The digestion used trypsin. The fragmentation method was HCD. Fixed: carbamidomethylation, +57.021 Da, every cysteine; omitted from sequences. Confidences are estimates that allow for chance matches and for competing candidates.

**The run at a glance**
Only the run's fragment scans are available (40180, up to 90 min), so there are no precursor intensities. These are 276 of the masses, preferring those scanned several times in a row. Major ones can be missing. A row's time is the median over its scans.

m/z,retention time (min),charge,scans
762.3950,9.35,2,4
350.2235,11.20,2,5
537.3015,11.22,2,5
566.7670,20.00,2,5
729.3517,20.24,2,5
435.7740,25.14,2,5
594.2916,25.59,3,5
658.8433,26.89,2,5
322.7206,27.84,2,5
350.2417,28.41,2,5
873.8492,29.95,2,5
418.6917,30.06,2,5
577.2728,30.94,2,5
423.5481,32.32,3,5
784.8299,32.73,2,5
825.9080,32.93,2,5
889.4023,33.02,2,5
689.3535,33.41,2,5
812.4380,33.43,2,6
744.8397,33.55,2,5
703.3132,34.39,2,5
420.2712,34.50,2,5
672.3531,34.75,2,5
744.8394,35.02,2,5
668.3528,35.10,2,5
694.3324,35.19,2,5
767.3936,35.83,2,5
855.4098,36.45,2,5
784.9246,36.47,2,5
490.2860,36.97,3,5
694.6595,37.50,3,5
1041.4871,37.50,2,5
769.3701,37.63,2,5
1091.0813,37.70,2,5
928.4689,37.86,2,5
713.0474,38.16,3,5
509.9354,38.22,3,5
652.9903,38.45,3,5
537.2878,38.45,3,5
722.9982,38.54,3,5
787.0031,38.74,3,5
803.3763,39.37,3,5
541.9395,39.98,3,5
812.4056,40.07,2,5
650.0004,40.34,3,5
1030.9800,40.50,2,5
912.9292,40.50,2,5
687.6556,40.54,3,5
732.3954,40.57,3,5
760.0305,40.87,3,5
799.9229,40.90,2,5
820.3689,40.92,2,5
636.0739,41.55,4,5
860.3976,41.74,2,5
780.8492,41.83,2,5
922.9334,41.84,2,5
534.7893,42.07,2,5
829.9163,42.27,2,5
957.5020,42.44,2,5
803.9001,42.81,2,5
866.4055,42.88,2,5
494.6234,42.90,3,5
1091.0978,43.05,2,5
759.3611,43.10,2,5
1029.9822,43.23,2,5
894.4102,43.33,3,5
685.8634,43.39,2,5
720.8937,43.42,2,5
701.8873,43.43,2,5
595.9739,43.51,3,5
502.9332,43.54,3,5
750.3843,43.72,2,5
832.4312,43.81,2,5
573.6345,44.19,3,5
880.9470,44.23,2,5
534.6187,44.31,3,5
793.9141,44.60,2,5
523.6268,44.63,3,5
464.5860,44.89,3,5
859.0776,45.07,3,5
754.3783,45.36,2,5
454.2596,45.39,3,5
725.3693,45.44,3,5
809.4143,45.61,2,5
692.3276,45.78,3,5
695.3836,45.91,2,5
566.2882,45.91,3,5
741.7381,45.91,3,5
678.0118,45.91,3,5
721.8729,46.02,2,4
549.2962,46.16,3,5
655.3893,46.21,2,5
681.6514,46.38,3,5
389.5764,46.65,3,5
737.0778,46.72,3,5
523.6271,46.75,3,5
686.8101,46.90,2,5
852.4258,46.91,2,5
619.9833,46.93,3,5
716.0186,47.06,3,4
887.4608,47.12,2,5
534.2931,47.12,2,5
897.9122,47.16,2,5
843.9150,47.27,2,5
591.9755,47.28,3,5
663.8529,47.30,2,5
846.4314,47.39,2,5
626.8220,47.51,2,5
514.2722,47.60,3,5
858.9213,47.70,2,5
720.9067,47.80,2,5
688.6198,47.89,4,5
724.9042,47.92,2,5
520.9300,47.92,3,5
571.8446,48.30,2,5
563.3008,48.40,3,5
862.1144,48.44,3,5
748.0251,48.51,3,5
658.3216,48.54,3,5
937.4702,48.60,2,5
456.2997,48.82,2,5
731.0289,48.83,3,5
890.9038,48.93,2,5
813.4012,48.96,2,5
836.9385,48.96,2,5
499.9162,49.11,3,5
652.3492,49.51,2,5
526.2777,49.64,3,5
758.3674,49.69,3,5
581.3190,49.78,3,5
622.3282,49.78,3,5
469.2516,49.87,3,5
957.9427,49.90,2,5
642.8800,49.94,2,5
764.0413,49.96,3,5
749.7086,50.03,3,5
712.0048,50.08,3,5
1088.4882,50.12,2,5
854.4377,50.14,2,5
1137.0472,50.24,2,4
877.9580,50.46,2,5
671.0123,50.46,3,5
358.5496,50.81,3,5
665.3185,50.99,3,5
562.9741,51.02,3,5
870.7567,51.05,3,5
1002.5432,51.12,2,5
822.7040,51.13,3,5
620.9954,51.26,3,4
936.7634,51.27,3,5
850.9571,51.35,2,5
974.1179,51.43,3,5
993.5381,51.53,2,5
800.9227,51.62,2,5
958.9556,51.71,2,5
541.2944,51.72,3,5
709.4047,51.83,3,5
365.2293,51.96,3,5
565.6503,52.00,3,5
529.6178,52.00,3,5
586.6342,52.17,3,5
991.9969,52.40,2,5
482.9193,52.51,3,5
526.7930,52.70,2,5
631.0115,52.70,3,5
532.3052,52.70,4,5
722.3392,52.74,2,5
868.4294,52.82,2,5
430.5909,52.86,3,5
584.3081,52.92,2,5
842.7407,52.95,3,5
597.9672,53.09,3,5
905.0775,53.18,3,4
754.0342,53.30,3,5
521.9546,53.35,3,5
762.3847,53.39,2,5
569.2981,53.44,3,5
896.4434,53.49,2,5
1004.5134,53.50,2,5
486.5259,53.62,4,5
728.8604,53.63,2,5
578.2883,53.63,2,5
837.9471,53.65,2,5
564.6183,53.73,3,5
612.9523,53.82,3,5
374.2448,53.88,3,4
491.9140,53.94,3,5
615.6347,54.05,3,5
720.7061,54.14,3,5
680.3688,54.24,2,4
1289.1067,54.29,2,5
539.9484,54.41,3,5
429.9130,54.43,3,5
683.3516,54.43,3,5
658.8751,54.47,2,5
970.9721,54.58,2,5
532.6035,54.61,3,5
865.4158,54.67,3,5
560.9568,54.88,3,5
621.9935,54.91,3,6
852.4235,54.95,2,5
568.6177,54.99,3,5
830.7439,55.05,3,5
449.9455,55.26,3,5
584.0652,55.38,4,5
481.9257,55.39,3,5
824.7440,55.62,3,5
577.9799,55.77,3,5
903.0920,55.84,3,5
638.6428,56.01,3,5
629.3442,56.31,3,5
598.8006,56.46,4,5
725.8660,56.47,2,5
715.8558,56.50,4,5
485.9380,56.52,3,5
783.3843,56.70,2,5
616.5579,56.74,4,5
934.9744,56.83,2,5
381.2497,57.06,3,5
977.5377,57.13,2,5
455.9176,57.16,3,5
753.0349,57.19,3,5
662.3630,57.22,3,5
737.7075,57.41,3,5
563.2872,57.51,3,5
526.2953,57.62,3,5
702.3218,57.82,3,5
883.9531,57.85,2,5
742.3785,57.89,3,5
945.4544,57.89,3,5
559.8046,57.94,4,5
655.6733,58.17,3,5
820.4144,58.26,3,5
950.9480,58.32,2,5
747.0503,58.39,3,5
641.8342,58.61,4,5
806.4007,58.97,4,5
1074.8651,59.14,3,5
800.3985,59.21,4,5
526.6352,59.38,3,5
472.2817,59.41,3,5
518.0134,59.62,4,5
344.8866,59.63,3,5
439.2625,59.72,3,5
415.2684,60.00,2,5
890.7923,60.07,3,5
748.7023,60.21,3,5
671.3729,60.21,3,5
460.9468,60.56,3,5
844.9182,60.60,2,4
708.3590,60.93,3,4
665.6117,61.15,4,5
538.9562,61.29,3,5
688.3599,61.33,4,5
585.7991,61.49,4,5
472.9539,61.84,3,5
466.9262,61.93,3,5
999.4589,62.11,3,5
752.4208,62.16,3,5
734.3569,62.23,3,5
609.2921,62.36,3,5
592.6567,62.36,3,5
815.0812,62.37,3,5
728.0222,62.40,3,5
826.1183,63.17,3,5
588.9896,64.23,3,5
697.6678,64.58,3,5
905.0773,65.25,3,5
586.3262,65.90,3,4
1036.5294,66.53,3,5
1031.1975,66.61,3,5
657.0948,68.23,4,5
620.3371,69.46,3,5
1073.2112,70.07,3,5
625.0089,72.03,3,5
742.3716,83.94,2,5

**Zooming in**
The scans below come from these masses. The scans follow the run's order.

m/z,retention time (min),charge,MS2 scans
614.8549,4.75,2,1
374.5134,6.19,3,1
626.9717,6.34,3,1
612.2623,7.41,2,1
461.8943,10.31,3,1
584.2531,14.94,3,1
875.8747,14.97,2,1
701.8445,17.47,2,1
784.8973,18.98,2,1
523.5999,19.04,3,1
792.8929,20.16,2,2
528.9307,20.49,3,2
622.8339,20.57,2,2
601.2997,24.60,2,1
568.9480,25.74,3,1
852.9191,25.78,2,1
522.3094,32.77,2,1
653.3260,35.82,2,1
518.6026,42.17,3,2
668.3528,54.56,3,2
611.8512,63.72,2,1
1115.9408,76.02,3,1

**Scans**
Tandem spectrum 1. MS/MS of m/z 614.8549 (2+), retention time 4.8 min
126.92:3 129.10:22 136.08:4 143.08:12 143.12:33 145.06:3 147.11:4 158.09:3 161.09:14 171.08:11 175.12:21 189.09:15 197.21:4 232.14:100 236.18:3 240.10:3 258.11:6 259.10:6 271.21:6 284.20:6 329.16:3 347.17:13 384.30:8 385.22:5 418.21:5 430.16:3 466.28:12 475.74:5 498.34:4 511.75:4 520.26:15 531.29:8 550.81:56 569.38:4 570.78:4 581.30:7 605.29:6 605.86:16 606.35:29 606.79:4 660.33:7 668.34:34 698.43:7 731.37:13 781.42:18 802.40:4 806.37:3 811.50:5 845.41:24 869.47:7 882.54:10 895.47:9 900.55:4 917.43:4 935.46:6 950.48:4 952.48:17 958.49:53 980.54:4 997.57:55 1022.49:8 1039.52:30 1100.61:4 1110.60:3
Annotated peaks:
- y2, 232.14
- y10(2+), 550.81
- b9, 997.57
- precursor-NH3(2+), 606.35
- y1, 175.12
- y3, 347.17
- b8, 882.54
- y5, 531.29
- b7, 811.50
- y4, 418.21
- b9-NH3, 980.54
- y10, 1100.61
- y1-NH3, 158.09
- y3-H2O, 329.16
Sequence: KQLQVTLADGR [secure, 98%]

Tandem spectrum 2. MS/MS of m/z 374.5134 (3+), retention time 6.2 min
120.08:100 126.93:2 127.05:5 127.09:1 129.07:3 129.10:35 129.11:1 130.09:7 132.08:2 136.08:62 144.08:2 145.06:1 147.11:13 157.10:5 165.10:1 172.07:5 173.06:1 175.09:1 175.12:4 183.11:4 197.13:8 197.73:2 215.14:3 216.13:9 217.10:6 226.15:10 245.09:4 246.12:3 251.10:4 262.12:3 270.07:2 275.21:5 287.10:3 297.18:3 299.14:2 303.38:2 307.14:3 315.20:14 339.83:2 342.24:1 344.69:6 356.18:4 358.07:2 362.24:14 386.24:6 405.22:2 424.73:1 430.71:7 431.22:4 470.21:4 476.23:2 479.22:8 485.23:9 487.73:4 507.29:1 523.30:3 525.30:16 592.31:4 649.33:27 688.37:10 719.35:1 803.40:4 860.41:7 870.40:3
Annotated peaks:
- imm F, 120.08
- imm Y, 136.08
- y1-H2O, 129.10
- y4, 525.30
- y3, 362.24
- y1, 147.11
- y5, 688.37
- int(SK), 216.13
- y1-NH3, 130.09
- y7(2+), 430.71
- y7, 860.41
- y5(2+), 344.69
- int(NG), 172.07
- y2, 275.21
- int(YS), 251.10
- y6, 803.40
- y8(2+), 487.73
- b2-NH3, 245.09
- b2, 262.12
- int(NGD), 287.10
- int(NG-CO), 144.08
- int(GD-CO), 145.06
- y4-H2O, 507.29
- int(GD), 173.06
Sequence: FNGDYYSKK [secure, 99%]

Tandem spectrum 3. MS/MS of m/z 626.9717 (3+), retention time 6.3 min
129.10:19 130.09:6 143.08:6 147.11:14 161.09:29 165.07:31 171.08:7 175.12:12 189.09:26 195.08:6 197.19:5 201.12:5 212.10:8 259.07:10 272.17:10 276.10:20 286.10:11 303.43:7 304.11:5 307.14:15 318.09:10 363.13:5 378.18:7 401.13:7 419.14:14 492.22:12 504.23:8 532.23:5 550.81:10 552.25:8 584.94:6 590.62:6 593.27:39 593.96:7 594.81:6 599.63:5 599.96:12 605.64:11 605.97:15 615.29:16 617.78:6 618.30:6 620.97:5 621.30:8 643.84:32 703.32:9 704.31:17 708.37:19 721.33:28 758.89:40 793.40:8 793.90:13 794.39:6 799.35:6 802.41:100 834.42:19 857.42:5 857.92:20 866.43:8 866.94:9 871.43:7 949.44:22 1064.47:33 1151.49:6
Annotated peaks:
- y14(2+), 802.41
- y13(2+), 758.89
- y11(2+), 643.84
- y15-NH3(2+), 857.92
- b2, 276.10
- y12(2+), 708.37
- precursor-CH4SO(3+) M+1, 605.97
- y14-NH3(2+), 793.90
- y1, 175.12
- precursor-CH4SO(3+), 605.64
- y9(2+), 550.81
- b2-NH3, 259.07
- b2-CH4SO, 212.10
- y14-H2O(2+), 793.40
- precursor-NH3(3+), 621.30
- precursor-H2O(3+), 620.97
- b3, 363.13
- y15-H2O(2+), 857.42
Sequence: M[Oxidation]QSTEGEAEKQALRER [probable, 90%]

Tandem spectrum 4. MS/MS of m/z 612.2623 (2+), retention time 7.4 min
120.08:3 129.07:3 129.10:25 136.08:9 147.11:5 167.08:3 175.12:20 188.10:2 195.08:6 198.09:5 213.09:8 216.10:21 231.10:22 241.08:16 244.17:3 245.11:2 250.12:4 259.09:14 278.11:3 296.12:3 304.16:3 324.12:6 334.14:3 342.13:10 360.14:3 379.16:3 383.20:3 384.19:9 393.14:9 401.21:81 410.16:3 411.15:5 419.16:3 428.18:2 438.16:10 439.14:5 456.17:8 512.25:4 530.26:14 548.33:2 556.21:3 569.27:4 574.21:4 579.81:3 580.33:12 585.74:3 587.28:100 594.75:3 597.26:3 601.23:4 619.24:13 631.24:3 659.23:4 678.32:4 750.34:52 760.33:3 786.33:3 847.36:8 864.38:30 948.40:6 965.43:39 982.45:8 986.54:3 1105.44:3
Annotated peaks:
- y5, 587.28
- y3, 401.21
- y6, 750.34
- y8, 965.43
- y7, 864.38
- a2, 231.10
- int(TN), 216.10
- y1, 175.12
- b2-H2O, 241.08
- b2, 259.09
- y4, 530.26
- b5-H2O, 619.24
- b3-H2O, 342.13
- y3-NH3, 384.19
- imm Y, 136.08
- b4-H2O, 456.17
- y7-NH3, 847.36
- y8-NH3, 948.40
- int(TN-H2O), 198.09
- int(NY-CO), 250.12
- y4-H2O, 512.25
- y5-H2O, 569.27
- int(TNY), 379.16
- y3-H2O, 383.20
- b3, 360.14
- int(NY), 278.11
- y2, 304.16
- int(TN-CO), 188.10
Sequence: EETNYGEPER [secure, 99%]

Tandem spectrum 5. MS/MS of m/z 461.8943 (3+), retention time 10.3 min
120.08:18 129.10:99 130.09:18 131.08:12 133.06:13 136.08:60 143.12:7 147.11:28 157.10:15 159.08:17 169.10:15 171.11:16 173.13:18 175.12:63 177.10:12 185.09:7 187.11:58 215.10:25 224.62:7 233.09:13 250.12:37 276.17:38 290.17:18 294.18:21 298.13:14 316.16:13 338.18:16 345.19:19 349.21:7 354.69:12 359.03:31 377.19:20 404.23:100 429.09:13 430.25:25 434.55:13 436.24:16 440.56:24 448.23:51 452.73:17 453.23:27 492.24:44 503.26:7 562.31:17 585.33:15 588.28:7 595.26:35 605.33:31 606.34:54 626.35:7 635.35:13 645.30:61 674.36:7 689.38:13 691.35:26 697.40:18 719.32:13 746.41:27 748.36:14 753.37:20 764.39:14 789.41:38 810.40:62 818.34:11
Annotated peaks:
- y1, 175.12
- imm Y, 136.08
- b3, 448.23
- y4, 492.24
- y2, 276.17
- y7, 789.41
- b4, 595.26
- y5, 605.33
- precursor-CH4SO(3+), 440.56
- b4(2+), 298.13
- b3(2+), 224.62
Sequence: RYQM[Oxidation]PSLSETR [secure, 99%]

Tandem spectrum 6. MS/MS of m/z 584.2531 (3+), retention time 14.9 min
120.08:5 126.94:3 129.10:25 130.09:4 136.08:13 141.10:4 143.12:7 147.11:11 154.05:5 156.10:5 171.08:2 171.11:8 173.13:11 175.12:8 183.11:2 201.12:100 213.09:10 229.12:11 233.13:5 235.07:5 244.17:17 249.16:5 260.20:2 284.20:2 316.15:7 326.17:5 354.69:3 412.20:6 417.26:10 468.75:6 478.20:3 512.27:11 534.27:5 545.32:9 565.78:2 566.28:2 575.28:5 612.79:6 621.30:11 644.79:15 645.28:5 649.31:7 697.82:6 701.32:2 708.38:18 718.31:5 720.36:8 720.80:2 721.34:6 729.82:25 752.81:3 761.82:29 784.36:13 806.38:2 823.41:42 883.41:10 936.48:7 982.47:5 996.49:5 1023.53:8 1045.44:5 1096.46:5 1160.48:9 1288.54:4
Annotated peaks:
- a2, 201.12
- y13(2+), 761.82
- y1-H2O, 129.10
- y13-CH4SO(2+), 729.82
- y11(2+), 644.79
- imm Y, 136.08
- y6, 784.36
- b2, 229.12
- y1, 147.11
- y5, 621.30
- y10, 1160.48
- b3, 316.15
- y11-CH4SO(2+), 612.79
- y12(2+), 718.31
- y9, 1045.44
- y4, 534.27
- int(SM[Oxidation]), 235.07
- y1-NH3, 130.09
- y13-H2O(2+), 752.81
- int(SM[Oxidation]KD), 478.20
- y2, 260.20
Sequence: DISM[Oxidation]KDGGM[Oxidation]YSCNLK [secure, 99%]

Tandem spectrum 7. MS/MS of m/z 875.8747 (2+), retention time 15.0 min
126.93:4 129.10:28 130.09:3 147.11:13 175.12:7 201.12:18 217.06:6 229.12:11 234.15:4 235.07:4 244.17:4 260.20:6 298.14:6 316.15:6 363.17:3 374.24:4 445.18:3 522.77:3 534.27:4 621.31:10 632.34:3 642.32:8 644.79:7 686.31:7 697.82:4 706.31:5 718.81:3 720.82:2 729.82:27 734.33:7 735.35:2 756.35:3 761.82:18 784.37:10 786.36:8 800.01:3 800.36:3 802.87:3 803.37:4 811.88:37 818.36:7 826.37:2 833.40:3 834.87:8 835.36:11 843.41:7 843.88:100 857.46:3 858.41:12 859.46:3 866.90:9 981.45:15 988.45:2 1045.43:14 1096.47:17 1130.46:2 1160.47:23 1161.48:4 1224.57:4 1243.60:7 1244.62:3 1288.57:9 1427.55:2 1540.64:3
The same neutral mass as scan 6, in a different charge state and at about the same time. Recurring here: scan 6's y2, y4, y5, y6, y9, y10, y11(2+) and y13(2+).
Annotated peaks:
- precursor-CH4SO(2+), 843.88
- y1-H2O, 129.10
- y13-CH4SO(2+), 729.82
- y10, 1160.47
- y13(2+), 761.82
- a2, 201.12
- y10-CH4SO, 1096.47
- y9-CH4SO, 981.45
- y9, 1045.43
- y1, 147.11
- b2, 229.12
- y6, 784.37
- y5, 621.31
- y11, 1288.57
- y14-CH4SO(2+), 786.36
- y11(2+), 644.79
- y14(2+), 818.36
- b3, 316.15
- y2, 260.20
- b3-H2O, 298.14
- b6, 706.31
- y4, 534.27
- y3, 374.24
- y11-CH4SO, 1224.57
- int(SM[Oxidation]K), 363.17
- b8-CH4SO, 756.35
- y1-NH3, 130.09
- b14-CH4SO, 1540.64
- b4-H2O, 445.18
- b10, 1130.46
- b13-CH4SO, 1427.55
Sequence: DISM[Oxidation]KDGGM[Oxidation]YSCNLK [secure, 99%]

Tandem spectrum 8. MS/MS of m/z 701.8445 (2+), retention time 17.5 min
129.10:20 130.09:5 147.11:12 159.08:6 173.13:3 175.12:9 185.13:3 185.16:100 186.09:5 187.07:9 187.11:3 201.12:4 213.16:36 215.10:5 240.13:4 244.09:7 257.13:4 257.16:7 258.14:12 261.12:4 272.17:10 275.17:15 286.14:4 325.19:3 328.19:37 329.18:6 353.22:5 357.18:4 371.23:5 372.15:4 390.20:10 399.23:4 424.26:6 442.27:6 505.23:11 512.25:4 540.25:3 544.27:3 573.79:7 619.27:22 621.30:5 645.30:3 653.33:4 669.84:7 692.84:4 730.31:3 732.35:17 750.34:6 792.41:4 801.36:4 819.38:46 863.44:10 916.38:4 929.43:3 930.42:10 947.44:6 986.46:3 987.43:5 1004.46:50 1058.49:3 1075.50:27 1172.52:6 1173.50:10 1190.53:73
Annotated peaks:
- a2, 185.16
- y11, 1190.53
- y9, 1004.46
- y7, 819.38
- b3, 328.19
- b2, 213.16
- y10, 1075.50
- y5, 619.27
- y1-H2O, 129.10
- y6, 732.35
- y2, 275.17
- y2-NH3, 258.14
- y1, 147.11
- y4, 505.23
- y8-NH3, 930.42
- y11-NH3, 1173.50
- y3, 390.20
- int(DA), 187.07
- int(DQ), 244.09
- y2-H2O, 257.16
- y8, 947.44
- y11-H2O, 1172.52
- int(QSL), 329.18
- int(DA-CO), 159.08
- a4, 371.23
- int(GQ), 186.09
- int(VD), 215.10
- y1-NH3, 130.09
- y9-NH3, 987.43
- b4, 399.23
- int(DAGQ), 372.15
- int(VDA), 286.14
- int(SL), 201.12
- precursor-H2O(2+), 692.84
- int(AGQ), 257.13
- b7-H2O, 653.33
- y8-H2O, 929.43
- y12(2+), 645.30
- int(SL-CO), 173.13
- y9-H2O, 986.46
- int(VD-CO), 187.11
Sequence: LVDAGQSLNDDQK [secure, 99%]

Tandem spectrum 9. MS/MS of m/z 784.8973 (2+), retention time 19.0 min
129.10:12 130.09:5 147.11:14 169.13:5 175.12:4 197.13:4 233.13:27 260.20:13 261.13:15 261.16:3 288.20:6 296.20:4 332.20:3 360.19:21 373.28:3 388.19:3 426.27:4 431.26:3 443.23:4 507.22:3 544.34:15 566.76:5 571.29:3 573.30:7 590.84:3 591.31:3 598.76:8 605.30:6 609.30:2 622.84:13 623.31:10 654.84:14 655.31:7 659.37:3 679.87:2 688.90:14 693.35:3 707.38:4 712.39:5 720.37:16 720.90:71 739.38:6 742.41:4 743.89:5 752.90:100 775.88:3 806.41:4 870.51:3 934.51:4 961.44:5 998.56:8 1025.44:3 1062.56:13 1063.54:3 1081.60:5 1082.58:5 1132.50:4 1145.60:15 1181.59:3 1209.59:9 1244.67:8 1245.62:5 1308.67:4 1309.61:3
Annotated peaks:
- precursor-CH4SO(2+), 752.90
- a2, 233.13
- b3, 360.19
- b2, 261.13
- y5, 544.34
- y11-CH4SO, 1145.60
- y12(2+), 654.84
- y1, 147.11
- y10, 1062.56
- y2, 260.20
- y12-CH4SO(2+), 622.84
- y1-H2O, 129.10
- y11, 1209.59
- b11(2+), 598.76
- y12-CH4SO, 1244.67
- b12(2+), 655.31
- y11-CH4SO(2+), 573.30
- y11(2+), 605.30
- y1-NH3, 130.09
- b9-CH4SO, 961.44
- y12, 1308.67
- b3-CH4SO, 296.20
- b4-CH4SO, 443.23
- b2-CH4SO, 197.13
- y3, 373.28
- a3, 332.20
- b4, 507.22
- b9, 1025.44
- y6, 659.37
- b12, 1309.61
Sequence: M[Oxidation]IVM[Oxidation]GSKMDGNLLK [favoured, 80%]; alternatively M[Oxidation]IVMGSKM[Oxidation]DGNLLK [outside chance, 20%]

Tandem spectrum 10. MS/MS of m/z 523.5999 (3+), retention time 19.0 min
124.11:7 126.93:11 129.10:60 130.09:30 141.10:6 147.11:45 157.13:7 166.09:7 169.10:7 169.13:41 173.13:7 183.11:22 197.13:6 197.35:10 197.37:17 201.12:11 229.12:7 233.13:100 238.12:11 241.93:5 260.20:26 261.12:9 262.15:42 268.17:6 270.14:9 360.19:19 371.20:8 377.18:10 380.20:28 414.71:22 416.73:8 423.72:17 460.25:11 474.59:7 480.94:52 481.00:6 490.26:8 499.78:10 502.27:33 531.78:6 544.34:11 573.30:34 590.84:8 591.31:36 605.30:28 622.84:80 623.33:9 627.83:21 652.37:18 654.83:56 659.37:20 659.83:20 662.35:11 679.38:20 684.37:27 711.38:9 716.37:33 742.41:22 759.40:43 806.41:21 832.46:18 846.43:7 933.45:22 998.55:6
Annotated peaks:
- a2, 233.13
- y12-CH4SO(2+), 622.84
- y1-H2O, 129.10
- y12(2+), 654.83
- y1, 147.11
- y11-CH4SO(2+), 573.30
- y9-H2O(2+), 502.27
- y1-NH3, 130.09
- y11(2+), 605.30
- y2, 260.20
- y7-CH4SO, 742.41
- y7, 806.41
- y13-CH4SO(2+), 679.38
- y6, 659.37
- b3, 360.19
- y5, 544.34
- y13(2+), 711.38
- b2, 261.12
- y13(3+), 474.59
- b2-CH4SO, 197.13
Sequence: M[Oxidation]IVMGSKM[Oxidation]DGNLLK [probable, 85%]; alternatively M[Oxidation]IVM[Oxidation]GSKMDGNLLK [outside chance, 15%]

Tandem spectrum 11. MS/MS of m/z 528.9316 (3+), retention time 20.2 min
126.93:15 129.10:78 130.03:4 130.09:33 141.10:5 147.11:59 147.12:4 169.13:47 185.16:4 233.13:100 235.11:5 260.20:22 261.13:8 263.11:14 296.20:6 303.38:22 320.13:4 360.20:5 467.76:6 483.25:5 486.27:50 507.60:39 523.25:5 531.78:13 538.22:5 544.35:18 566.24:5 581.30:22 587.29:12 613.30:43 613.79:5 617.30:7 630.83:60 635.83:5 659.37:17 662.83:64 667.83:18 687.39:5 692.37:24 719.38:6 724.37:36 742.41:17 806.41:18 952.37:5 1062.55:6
Compared with scan 10, the neutral mass is about 16.00 Da heavier. The peaks in common include scan 10's b2, b3, y1, y2, y5 and y6. Moved by the same mass, divided by the ion's charge: that scan's y11(2+) to 613.30, y12(2+) to 662.83, y13(2+) to 719.38.
Annotated peaks:
- a2, 233.13
- y1-H2O, 129.10
- y12(2+), 662.83
- y1, 147.11
- y11(2+), 613.30
- precursor-CH4SO(3+), 507.60
- y1-NH3, 130.09
- y2, 260.20
- y5, 544.35
- y6, 659.37
- int(VM[Dioxidation]), 263.11
- y10(2+), 531.78
- b2, 261.13
- y13(2+), 719.38
- b3-CH4SO, 296.20
- y10, 1062.55
- int(VM[Dioxidation]-CO), 235.11
- precursor-NH3(3+), 523.25
- b3, 360.20
- int(VM[Dioxidation]G), 320.13
Sequence: M[Oxidation]IVM[Dioxidation]GSKMDGNLLK [probable, 85%]; alternatively something else [outside chance, 15%]

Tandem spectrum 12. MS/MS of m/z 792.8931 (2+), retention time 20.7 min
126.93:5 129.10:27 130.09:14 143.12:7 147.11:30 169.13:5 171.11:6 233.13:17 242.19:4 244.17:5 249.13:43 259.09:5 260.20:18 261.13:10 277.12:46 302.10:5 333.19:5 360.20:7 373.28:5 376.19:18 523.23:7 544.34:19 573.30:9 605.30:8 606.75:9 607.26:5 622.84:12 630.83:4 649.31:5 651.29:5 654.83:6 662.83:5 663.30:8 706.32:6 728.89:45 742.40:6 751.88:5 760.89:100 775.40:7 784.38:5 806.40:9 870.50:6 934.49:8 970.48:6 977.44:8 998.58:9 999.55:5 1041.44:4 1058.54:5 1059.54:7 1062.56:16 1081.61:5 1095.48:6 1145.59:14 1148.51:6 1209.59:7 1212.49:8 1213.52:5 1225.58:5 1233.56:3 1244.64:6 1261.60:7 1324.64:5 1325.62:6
Same neutral mass as scan 11, in a different charge state and at about the same time. Shared peaks include scan 11's b2, b3, y1, y2, y5, y10 and y12(2+).
Annotated peaks:
- precursor-CH4SO(2+), 760.89
- y1, 147.11
- y1-H2O, 129.10
- y5, 544.34
- int(IVM[Dioxidation]), 376.19
- y2, 260.20
- a2, 233.13
- y10, 1062.56
- y1-NH3, 130.09
- b2, 261.13
- b11(2+), 606.75
- b9-CH4SO, 977.44
- b11, 1212.49
- b12(2+), 663.30
- b3, 360.20
- b4, 523.23
- b12-CH4SO, 1261.60
- b11-CH4SO, 1148.51
- precursor-NH3(2+), 784.38
- y11, 1225.58
- y12(2+), 662.83
- y12, 1324.64
- y3, 373.28
- y2-H2O, 242.19
- b9, 1041.44
Sequence: M[Oxidation]IVM[Dioxidation]GSKMDGNLLK [probable, 90%]

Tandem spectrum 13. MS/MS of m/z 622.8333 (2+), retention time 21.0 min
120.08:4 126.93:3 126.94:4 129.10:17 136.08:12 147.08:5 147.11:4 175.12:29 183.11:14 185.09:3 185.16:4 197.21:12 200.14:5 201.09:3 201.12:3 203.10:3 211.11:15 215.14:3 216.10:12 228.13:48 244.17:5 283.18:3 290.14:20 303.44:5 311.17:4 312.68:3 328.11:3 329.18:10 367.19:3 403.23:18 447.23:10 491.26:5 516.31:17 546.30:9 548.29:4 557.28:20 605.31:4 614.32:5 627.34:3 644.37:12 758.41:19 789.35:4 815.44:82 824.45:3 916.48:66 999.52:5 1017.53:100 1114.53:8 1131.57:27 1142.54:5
Annotated peaks:
- y9, 1017.53
- y7, 815.44
- y8, 916.48
- b2, 228.13
- y1, 175.12
- y10, 1131.57
- y2, 290.14
- y10-H2O(2+), 557.28
- y6, 758.41
- y3, 403.23
- y4, 516.31
- b2-NH3, 211.11
- int(NT), 216.10
- y5, 644.37
- b3, 329.18
- precursor-NH3(2+), 614.32
- a2, 200.14
- y9-H2O, 999.52
- b3-H2O, 311.17
- int(TT-H2O), 185.09
- int(TT), 203.10
- y5-NH3, 627.34
Sequence: INTTGNQLIDR [secure, 99%]

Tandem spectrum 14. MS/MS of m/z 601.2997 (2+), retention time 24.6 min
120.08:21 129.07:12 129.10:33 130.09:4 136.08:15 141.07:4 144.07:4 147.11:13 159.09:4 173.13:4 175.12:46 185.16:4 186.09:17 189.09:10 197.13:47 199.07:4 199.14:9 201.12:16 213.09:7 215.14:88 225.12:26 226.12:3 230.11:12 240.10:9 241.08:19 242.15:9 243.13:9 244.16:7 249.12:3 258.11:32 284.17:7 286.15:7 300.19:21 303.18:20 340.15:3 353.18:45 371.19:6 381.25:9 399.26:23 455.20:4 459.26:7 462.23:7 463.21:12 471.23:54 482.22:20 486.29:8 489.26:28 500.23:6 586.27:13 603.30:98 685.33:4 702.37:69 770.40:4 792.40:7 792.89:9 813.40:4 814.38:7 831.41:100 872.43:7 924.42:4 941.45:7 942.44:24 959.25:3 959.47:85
Annotated peaks:
- y6, 831.41
- y4, 603.30
- a2, 215.14
- y7, 959.47
- y5, 702.37
- y7-H2O(2+), 471.23
- y1, 175.12
- b3-H2O, 353.18
- int(QE), 258.11
- y3, 489.26
- b2-H2O, 225.12
- y7-NH3, 942.44
- b4-H2O, 482.22
- y2, 303.18
- y4-NH3, 586.27
- int(QE-CO), 230.11
- int(IQ), 242.15
- b2, 243.13
- int(QE-H2O), 240.10
- y6-NH3, 814.38
- y7-H2O, 941.45
- y2-NH3, 286.15
- b4, 500.23
- b3, 371.19
- imm W, 159.09
- y6-H2O, 813.40
- y5-NH3, 685.33
Sequence: EIQEVNWQR [secure, 99%]

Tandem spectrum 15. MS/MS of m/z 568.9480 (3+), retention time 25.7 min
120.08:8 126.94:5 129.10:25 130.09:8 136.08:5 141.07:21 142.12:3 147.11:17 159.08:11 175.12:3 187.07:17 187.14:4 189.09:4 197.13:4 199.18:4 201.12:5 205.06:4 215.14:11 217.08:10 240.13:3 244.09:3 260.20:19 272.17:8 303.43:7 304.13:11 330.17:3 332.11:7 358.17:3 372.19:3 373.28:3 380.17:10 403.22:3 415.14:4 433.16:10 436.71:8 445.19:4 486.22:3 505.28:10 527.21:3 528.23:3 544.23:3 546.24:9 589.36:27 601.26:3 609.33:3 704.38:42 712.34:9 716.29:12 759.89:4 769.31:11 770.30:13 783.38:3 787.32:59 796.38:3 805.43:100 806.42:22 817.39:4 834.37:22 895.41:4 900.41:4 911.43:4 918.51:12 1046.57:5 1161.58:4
Annotated peaks:
- y7, 805.43
- b8, 787.32
- y6, 704.38
- y5, 589.36
- y1-H2O, 129.10
- y2, 260.20
- y1, 147.11
- b2, 187.07
- b8-NH3, 770.30
- y8, 918.51
- b7, 716.29
- b8-H2O, 769.31
- int(IT), 215.14
- a2, 159.08
- int(TD), 217.08
- int(TDSE), 433.16
- y1-NH3, 130.09
- int(DSE), 332.11
- y10, 1046.57
- b9, 900.41
- y15(2+), 817.39
- y11, 1161.58
- y3(2+), 187.14
- y14(2+), 759.89
- int(IT-H2O), 197.13
- int(TD-CO), 189.09
- int(DSEI), 445.19
- int(KDGA), 372.19
- int(DGA), 244.09
- int(DNK), 358.17
- b5, 544.23
- b5-NH3, 527.21
- int(ITD), 330.17
- y3, 373.28
- y7(2+), 403.22
Sequence: ADDNKDGAITDSEILK [secure, 99%]

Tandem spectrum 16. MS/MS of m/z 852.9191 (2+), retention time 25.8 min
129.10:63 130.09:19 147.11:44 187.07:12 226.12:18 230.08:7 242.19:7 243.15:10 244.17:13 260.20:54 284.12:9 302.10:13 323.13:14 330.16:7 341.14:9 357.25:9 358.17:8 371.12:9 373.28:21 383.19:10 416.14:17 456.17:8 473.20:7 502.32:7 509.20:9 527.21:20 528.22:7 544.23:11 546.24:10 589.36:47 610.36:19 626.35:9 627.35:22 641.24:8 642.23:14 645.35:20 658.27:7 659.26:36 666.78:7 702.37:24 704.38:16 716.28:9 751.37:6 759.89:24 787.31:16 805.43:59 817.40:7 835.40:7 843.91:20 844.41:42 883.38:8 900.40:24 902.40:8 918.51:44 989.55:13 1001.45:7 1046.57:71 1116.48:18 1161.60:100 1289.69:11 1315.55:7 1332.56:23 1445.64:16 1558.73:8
Same neutral mass as scan 15, at another charge and at about the same time. Shared peaks include scan 15's y5, y6, y7, y8, y10, y11, y14(2+) and y15(2+).
Annotated peaks:
- y11, 1161.60
- y10, 1046.57
- y1-H2O, 129.10
- y7, 805.43
- y2, 260.20
- y5, 589.36
- y1, 147.11
- y8, 918.51
- precursor-NH3(2+), 844.41
- b6, 659.26
- y13(2+), 702.37
- y14(2+), 759.89
- b9, 900.40
- b13, 1332.56
- y3, 373.28
- precursor-H2O(2+), 843.91
- b5-NH3, 527.21
- y12(2+), 645.35
- y1-NH3, 130.09
- b11, 1116.48
- b4, 416.14
- y6, 704.38
- b14, 1445.64
- b6-NH3, 642.23
- b3, 302.10
- y9, 989.55
- b2, 187.07
- b5, 544.23
- y12, 1289.69
- int(NK), 243.15
- b7, 716.28
- b9-NH3, 883.38
- b15, 1558.73
- int(DNK), 358.17
- int(ITD), 330.16
- int(DN), 230.08
- int(DDNK), 473.20
- y4, 502.32
- b13-NH3(2+), 658.27
- y2-H2O, 242.19
- b10, 1001.45
- b13(2+), 666.78
- y15(2+), 817.40
- y14-NH3(2+), 751.37
Sequence: ADDNKDGAITDSEILK [secure, 99%]

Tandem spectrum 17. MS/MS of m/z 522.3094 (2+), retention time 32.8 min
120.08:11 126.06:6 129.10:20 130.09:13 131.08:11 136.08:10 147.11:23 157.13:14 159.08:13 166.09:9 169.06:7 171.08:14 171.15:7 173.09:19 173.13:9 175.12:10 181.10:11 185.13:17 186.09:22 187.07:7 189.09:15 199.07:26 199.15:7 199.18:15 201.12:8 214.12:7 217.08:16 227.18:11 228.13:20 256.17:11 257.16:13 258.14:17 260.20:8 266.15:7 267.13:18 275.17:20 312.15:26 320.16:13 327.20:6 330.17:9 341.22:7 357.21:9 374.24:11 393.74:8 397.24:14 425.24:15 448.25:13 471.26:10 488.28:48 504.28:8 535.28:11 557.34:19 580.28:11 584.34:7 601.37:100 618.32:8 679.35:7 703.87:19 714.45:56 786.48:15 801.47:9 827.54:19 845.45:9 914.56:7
Annotated peaks:
- y5, 601.37
- y6, 714.45
- y4, 488.28
- b3-H2O, 312.15
- b2-H2O, 199.07
- y1, 147.11
- y1-H2O, 129.10
- y2, 275.17
- int(LN), 228.13
- y7, 827.54
- y2-NH3, 258.14
- b2, 217.08
- int(LL-CO), 199.18
- a2, 189.09
- b4-H2O, 425.24
- y1-NH3, 130.09
- y2-H2O, 257.16
- y3, 374.24
- int(LL), 227.18
- y4-NH3, 471.26
- b3, 330.17
- int(SL-CO), 173.13
- y3-NH3, 357.21
- int(SL), 201.12
- int(LLN), 341.22
- y8, 914.56
- y5-NH3, 584.34
- int(NV), 214.12
- int(LNV), 327.20
Sequence: ESLLLNVQK [secure, 99%]

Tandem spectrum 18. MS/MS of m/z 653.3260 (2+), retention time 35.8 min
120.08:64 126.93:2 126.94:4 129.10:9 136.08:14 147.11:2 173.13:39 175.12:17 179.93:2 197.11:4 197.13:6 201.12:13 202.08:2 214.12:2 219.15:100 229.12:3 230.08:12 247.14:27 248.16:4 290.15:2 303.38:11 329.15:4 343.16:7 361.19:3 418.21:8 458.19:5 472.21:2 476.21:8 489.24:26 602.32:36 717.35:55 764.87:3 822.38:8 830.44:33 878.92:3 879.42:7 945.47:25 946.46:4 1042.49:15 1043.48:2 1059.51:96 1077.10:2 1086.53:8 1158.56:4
Annotated peaks:
- a2, 219.15
- y9, 1059.51
- imm F, 120.08
- y6, 717.35
- y5, 602.32
- y7, 830.44
- b2, 247.14
- y4, 489.24
- y8, 945.47
- y1, 175.12
- y9-NH3, 1042.49
- int(DL-CO), 201.12
- int(ND), 230.08
- y3, 418.21
- b4, 476.21
- int(NDL), 343.16
- int(VND), 329.15
- y10, 1158.56
- int(DL), 229.12
- b3, 361.19
- int(ND-CO), 202.08
- int(VN), 214.12
- y2, 290.15
Sequence: FVNDLDIAQDR [secure, 99%]

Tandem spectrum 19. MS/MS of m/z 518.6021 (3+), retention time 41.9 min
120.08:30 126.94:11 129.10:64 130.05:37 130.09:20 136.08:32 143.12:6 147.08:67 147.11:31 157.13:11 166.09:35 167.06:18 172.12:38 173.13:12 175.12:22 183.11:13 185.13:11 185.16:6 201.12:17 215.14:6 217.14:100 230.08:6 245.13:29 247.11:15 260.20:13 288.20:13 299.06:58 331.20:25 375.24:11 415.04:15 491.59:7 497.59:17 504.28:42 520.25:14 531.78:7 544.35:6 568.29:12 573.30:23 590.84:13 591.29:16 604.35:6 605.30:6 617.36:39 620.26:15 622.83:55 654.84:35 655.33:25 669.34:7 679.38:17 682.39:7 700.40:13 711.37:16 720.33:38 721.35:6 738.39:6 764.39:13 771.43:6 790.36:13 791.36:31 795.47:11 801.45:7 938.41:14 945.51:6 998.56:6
Annotated peaks:
- a2, 217.14
- y1-H2O, 129.10
- y12-CH4SO(2+), 622.83
- y12(2+), 654.84
- y1, 147.11
- b2, 245.13
- y11-CH4SO(2+), 573.30
- y1-NH3, 130.09
- y13-CH4SO(2+), 679.38
- y13(2+), 711.37
- y2, 260.20
- y10(2+), 531.78
- y11(2+), 605.30
- y5, 544.35
Sequence: MIVM[Oxidation]GSKMDGNLLK as its M+1 isotope [favoured, 80%]; alternatively MIVMGSKM[Oxidation]DGNLLK as its M+1 isotope [outside chance, 15%]

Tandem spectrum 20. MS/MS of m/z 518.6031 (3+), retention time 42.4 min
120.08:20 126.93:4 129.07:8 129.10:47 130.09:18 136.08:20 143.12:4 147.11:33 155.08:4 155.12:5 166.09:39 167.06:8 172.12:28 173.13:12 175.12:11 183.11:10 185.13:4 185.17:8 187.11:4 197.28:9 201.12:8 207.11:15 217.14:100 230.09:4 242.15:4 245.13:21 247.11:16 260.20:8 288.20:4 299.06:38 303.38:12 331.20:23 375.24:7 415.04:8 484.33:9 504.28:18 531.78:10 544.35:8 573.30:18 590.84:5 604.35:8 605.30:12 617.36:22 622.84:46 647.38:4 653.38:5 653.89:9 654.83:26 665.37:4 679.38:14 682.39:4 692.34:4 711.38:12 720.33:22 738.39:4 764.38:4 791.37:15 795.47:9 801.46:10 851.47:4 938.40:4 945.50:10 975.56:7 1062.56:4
Annotated peaks:
- a2, 217.14
- y1-H2O, 129.10
- y12-CH4SO(2+), 622.84
- y1, 147.11
- y12(2+), 654.83
- b2, 245.13
- y1-NH3, 130.09
- y11-CH4SO(2+), 573.30
- y13-CH4SO(2+), 679.38
- y11(2+), 605.30
- y13(2+), 711.38
- y10(2+), 531.78
- y2, 260.20
- y5, 544.35
- y10, 1062.56
Sequence: MIVM[Oxidation]GSKMDGNLLK as its M+1 isotope [secure, 98%]

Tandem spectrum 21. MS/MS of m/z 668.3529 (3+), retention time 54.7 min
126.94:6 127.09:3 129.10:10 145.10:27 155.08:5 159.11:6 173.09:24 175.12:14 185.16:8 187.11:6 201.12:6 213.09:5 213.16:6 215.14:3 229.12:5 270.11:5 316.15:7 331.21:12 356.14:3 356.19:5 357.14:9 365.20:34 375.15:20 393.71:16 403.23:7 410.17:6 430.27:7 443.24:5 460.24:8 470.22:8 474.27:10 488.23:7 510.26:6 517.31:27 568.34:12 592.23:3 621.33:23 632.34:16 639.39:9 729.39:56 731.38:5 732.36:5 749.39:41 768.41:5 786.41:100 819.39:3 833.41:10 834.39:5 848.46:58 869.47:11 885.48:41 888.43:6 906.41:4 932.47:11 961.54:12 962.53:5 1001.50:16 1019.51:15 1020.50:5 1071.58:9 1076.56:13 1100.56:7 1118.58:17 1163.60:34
Annotated peaks:
- y8, 786.41
- y7, 729.39
- y9, 885.48
- y7(2+), 365.20
- y5, 517.31
- b10, 1118.58
- y8(2+), 393.71
- b9-H2O, 1001.50
- y6, 632.34
- b9, 1019.51
- y1, 175.12
- y3, 331.21
- b8, 932.47
- b7, 833.41
- y11, 1071.58
- int(GPDS), 357.14
- int(LV-CO), 185.16
- b10-H2O, 1100.56
- y4, 430.27
- int(VS-CO), 159.11
- int(LV), 213.16
- b9(2+), 510.26
- int(VS), 187.11
- a2, 201.12
- y8-H2O, 768.41
- int(GPD), 270.11
- int(PD), 213.09
- y9(2+), 443.24
- int(GP), 155.08
- b2, 229.12
- y7-H2O(2+), 356.19
- int(GP-CO), 127.09
- b5, 592.23
Sequence: IDM[Oxidation]TDKLVSVVGPDSVVGR [secure, 99%]

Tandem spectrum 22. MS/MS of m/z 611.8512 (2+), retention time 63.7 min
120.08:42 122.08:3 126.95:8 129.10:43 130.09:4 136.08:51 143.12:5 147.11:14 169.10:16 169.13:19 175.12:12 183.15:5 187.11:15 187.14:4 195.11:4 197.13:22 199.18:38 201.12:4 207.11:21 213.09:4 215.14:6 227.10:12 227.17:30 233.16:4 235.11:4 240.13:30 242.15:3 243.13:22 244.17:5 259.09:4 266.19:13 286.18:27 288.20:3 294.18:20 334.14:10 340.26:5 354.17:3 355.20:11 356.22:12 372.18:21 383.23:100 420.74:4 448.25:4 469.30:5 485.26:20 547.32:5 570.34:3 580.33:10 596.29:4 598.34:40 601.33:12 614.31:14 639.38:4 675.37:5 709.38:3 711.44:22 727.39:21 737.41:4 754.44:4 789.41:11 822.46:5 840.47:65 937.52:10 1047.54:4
Annotated peaks:
- y4, 383.23
- b7, 840.47
- b5, 598.34
- a2, 199.18
- b2, 227.17
- y3, 286.18
- int(IEE), 372.18
- int(IIEE), 485.26
- int(PPV), 294.18
- int(IIE), 356.22
- b8, 937.52
- b5-H2O, 580.33
- b7-H2O, 822.46
- b3, 340.26
- b4, 469.30
- int(IEE-H2O), 354.17
Sequence: IIIEEIEPPVA [probable, 95%]

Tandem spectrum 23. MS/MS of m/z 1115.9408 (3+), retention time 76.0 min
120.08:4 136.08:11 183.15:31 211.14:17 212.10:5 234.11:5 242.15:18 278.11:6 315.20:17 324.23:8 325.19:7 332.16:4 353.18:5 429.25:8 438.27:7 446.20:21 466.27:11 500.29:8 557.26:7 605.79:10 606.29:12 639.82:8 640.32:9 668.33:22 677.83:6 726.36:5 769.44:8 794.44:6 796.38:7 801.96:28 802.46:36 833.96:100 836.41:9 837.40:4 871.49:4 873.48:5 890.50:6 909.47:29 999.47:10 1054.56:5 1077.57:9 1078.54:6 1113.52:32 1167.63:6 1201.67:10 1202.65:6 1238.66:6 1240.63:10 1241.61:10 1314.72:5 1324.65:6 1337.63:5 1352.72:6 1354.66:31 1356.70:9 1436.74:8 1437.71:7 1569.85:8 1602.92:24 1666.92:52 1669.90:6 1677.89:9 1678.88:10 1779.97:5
Annotated peaks:
- y16(2+), 833.96
- y16, 1666.92
- y16-CH4SO(2+) M+1, 802.46
- b13, 1354.66
- int(LP-CO), 183.15
- b9, 909.47
- y16-CH4SO(2+), 801.96
- y16-CH4SO, 1602.92
- int(PAYN), 446.20
- b2, 242.15
- y3, 315.20
- int(LP), 211.14
- int(PPSAI), 466.27
- imm Y, 136.08
- b12, 1240.63
- y11, 1201.67
- b11, 1077.57
- b16, 1677.89
- y5, 500.29
- y15, 1569.85
- int(PIL), 324.23
- y4, 429.25
- b8, 796.38
- int(NPI), 325.19
- int(NPIL), 438.27
- y17(2+), 890.50
- int(YN), 278.11
- b13-NH3, 1337.63
- int(NP), 212.10
- int(PPSA), 353.18
- y17, 1779.97
- y8, 873.48
- int(PAY), 332.16
Sequence: LQPPSGSELPAYNPILPPSAITQVM[Oxidation]LIANPAK as its M+2 isotope [probable, 90%]

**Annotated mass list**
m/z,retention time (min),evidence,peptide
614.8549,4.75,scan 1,KQLQVTLADGR
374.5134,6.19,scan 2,FNGDYYSKK
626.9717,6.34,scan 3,M[Oxidation]QSTEGEAEKQALRER
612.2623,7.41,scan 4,EETNYGEPER
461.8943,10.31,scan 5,RYQM[Oxidation]PSLSETR
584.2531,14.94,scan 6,DISM[Oxidation]KDGGM[Oxidation]YSCNLK
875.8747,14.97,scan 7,DISM[Oxidation]KDGGM[Oxidation]YSCNLK
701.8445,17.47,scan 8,LVDAGQSLNDDQK
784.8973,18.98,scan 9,M[Oxidation]IVM[Oxidation]GSKMDGNLLK (site uncertain)
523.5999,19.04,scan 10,M[Oxidation]IVMGSKM[Oxidation]DGNLLK (site uncertain)
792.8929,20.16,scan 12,M[Oxidation]IVM[Dioxidation]GSKMDGNLLK
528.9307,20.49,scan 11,M[Oxidation]IVM[Dioxidation]GSKMDGNLLK
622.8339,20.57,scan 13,INTTGNQLIDR
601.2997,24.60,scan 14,EIQEVNWQR
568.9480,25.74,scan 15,ADDNKDGAITDSEILK
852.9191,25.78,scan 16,ADDNKDGAITDSEILK
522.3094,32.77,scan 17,ESLLLNVQK
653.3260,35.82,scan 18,FVNDLDIAQDR
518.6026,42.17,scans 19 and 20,MIVM[Oxidation]GSKMDGNLLK as its M+1 isotope
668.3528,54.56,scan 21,IDM[Oxidation]TDKLVSVVGPDSVVGR
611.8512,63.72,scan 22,IIIEEIEPPVA
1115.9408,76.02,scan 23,LQPPSGSELPAYNPILPPSAITQVM[Oxidation]LIANPAK as its M+2 isotope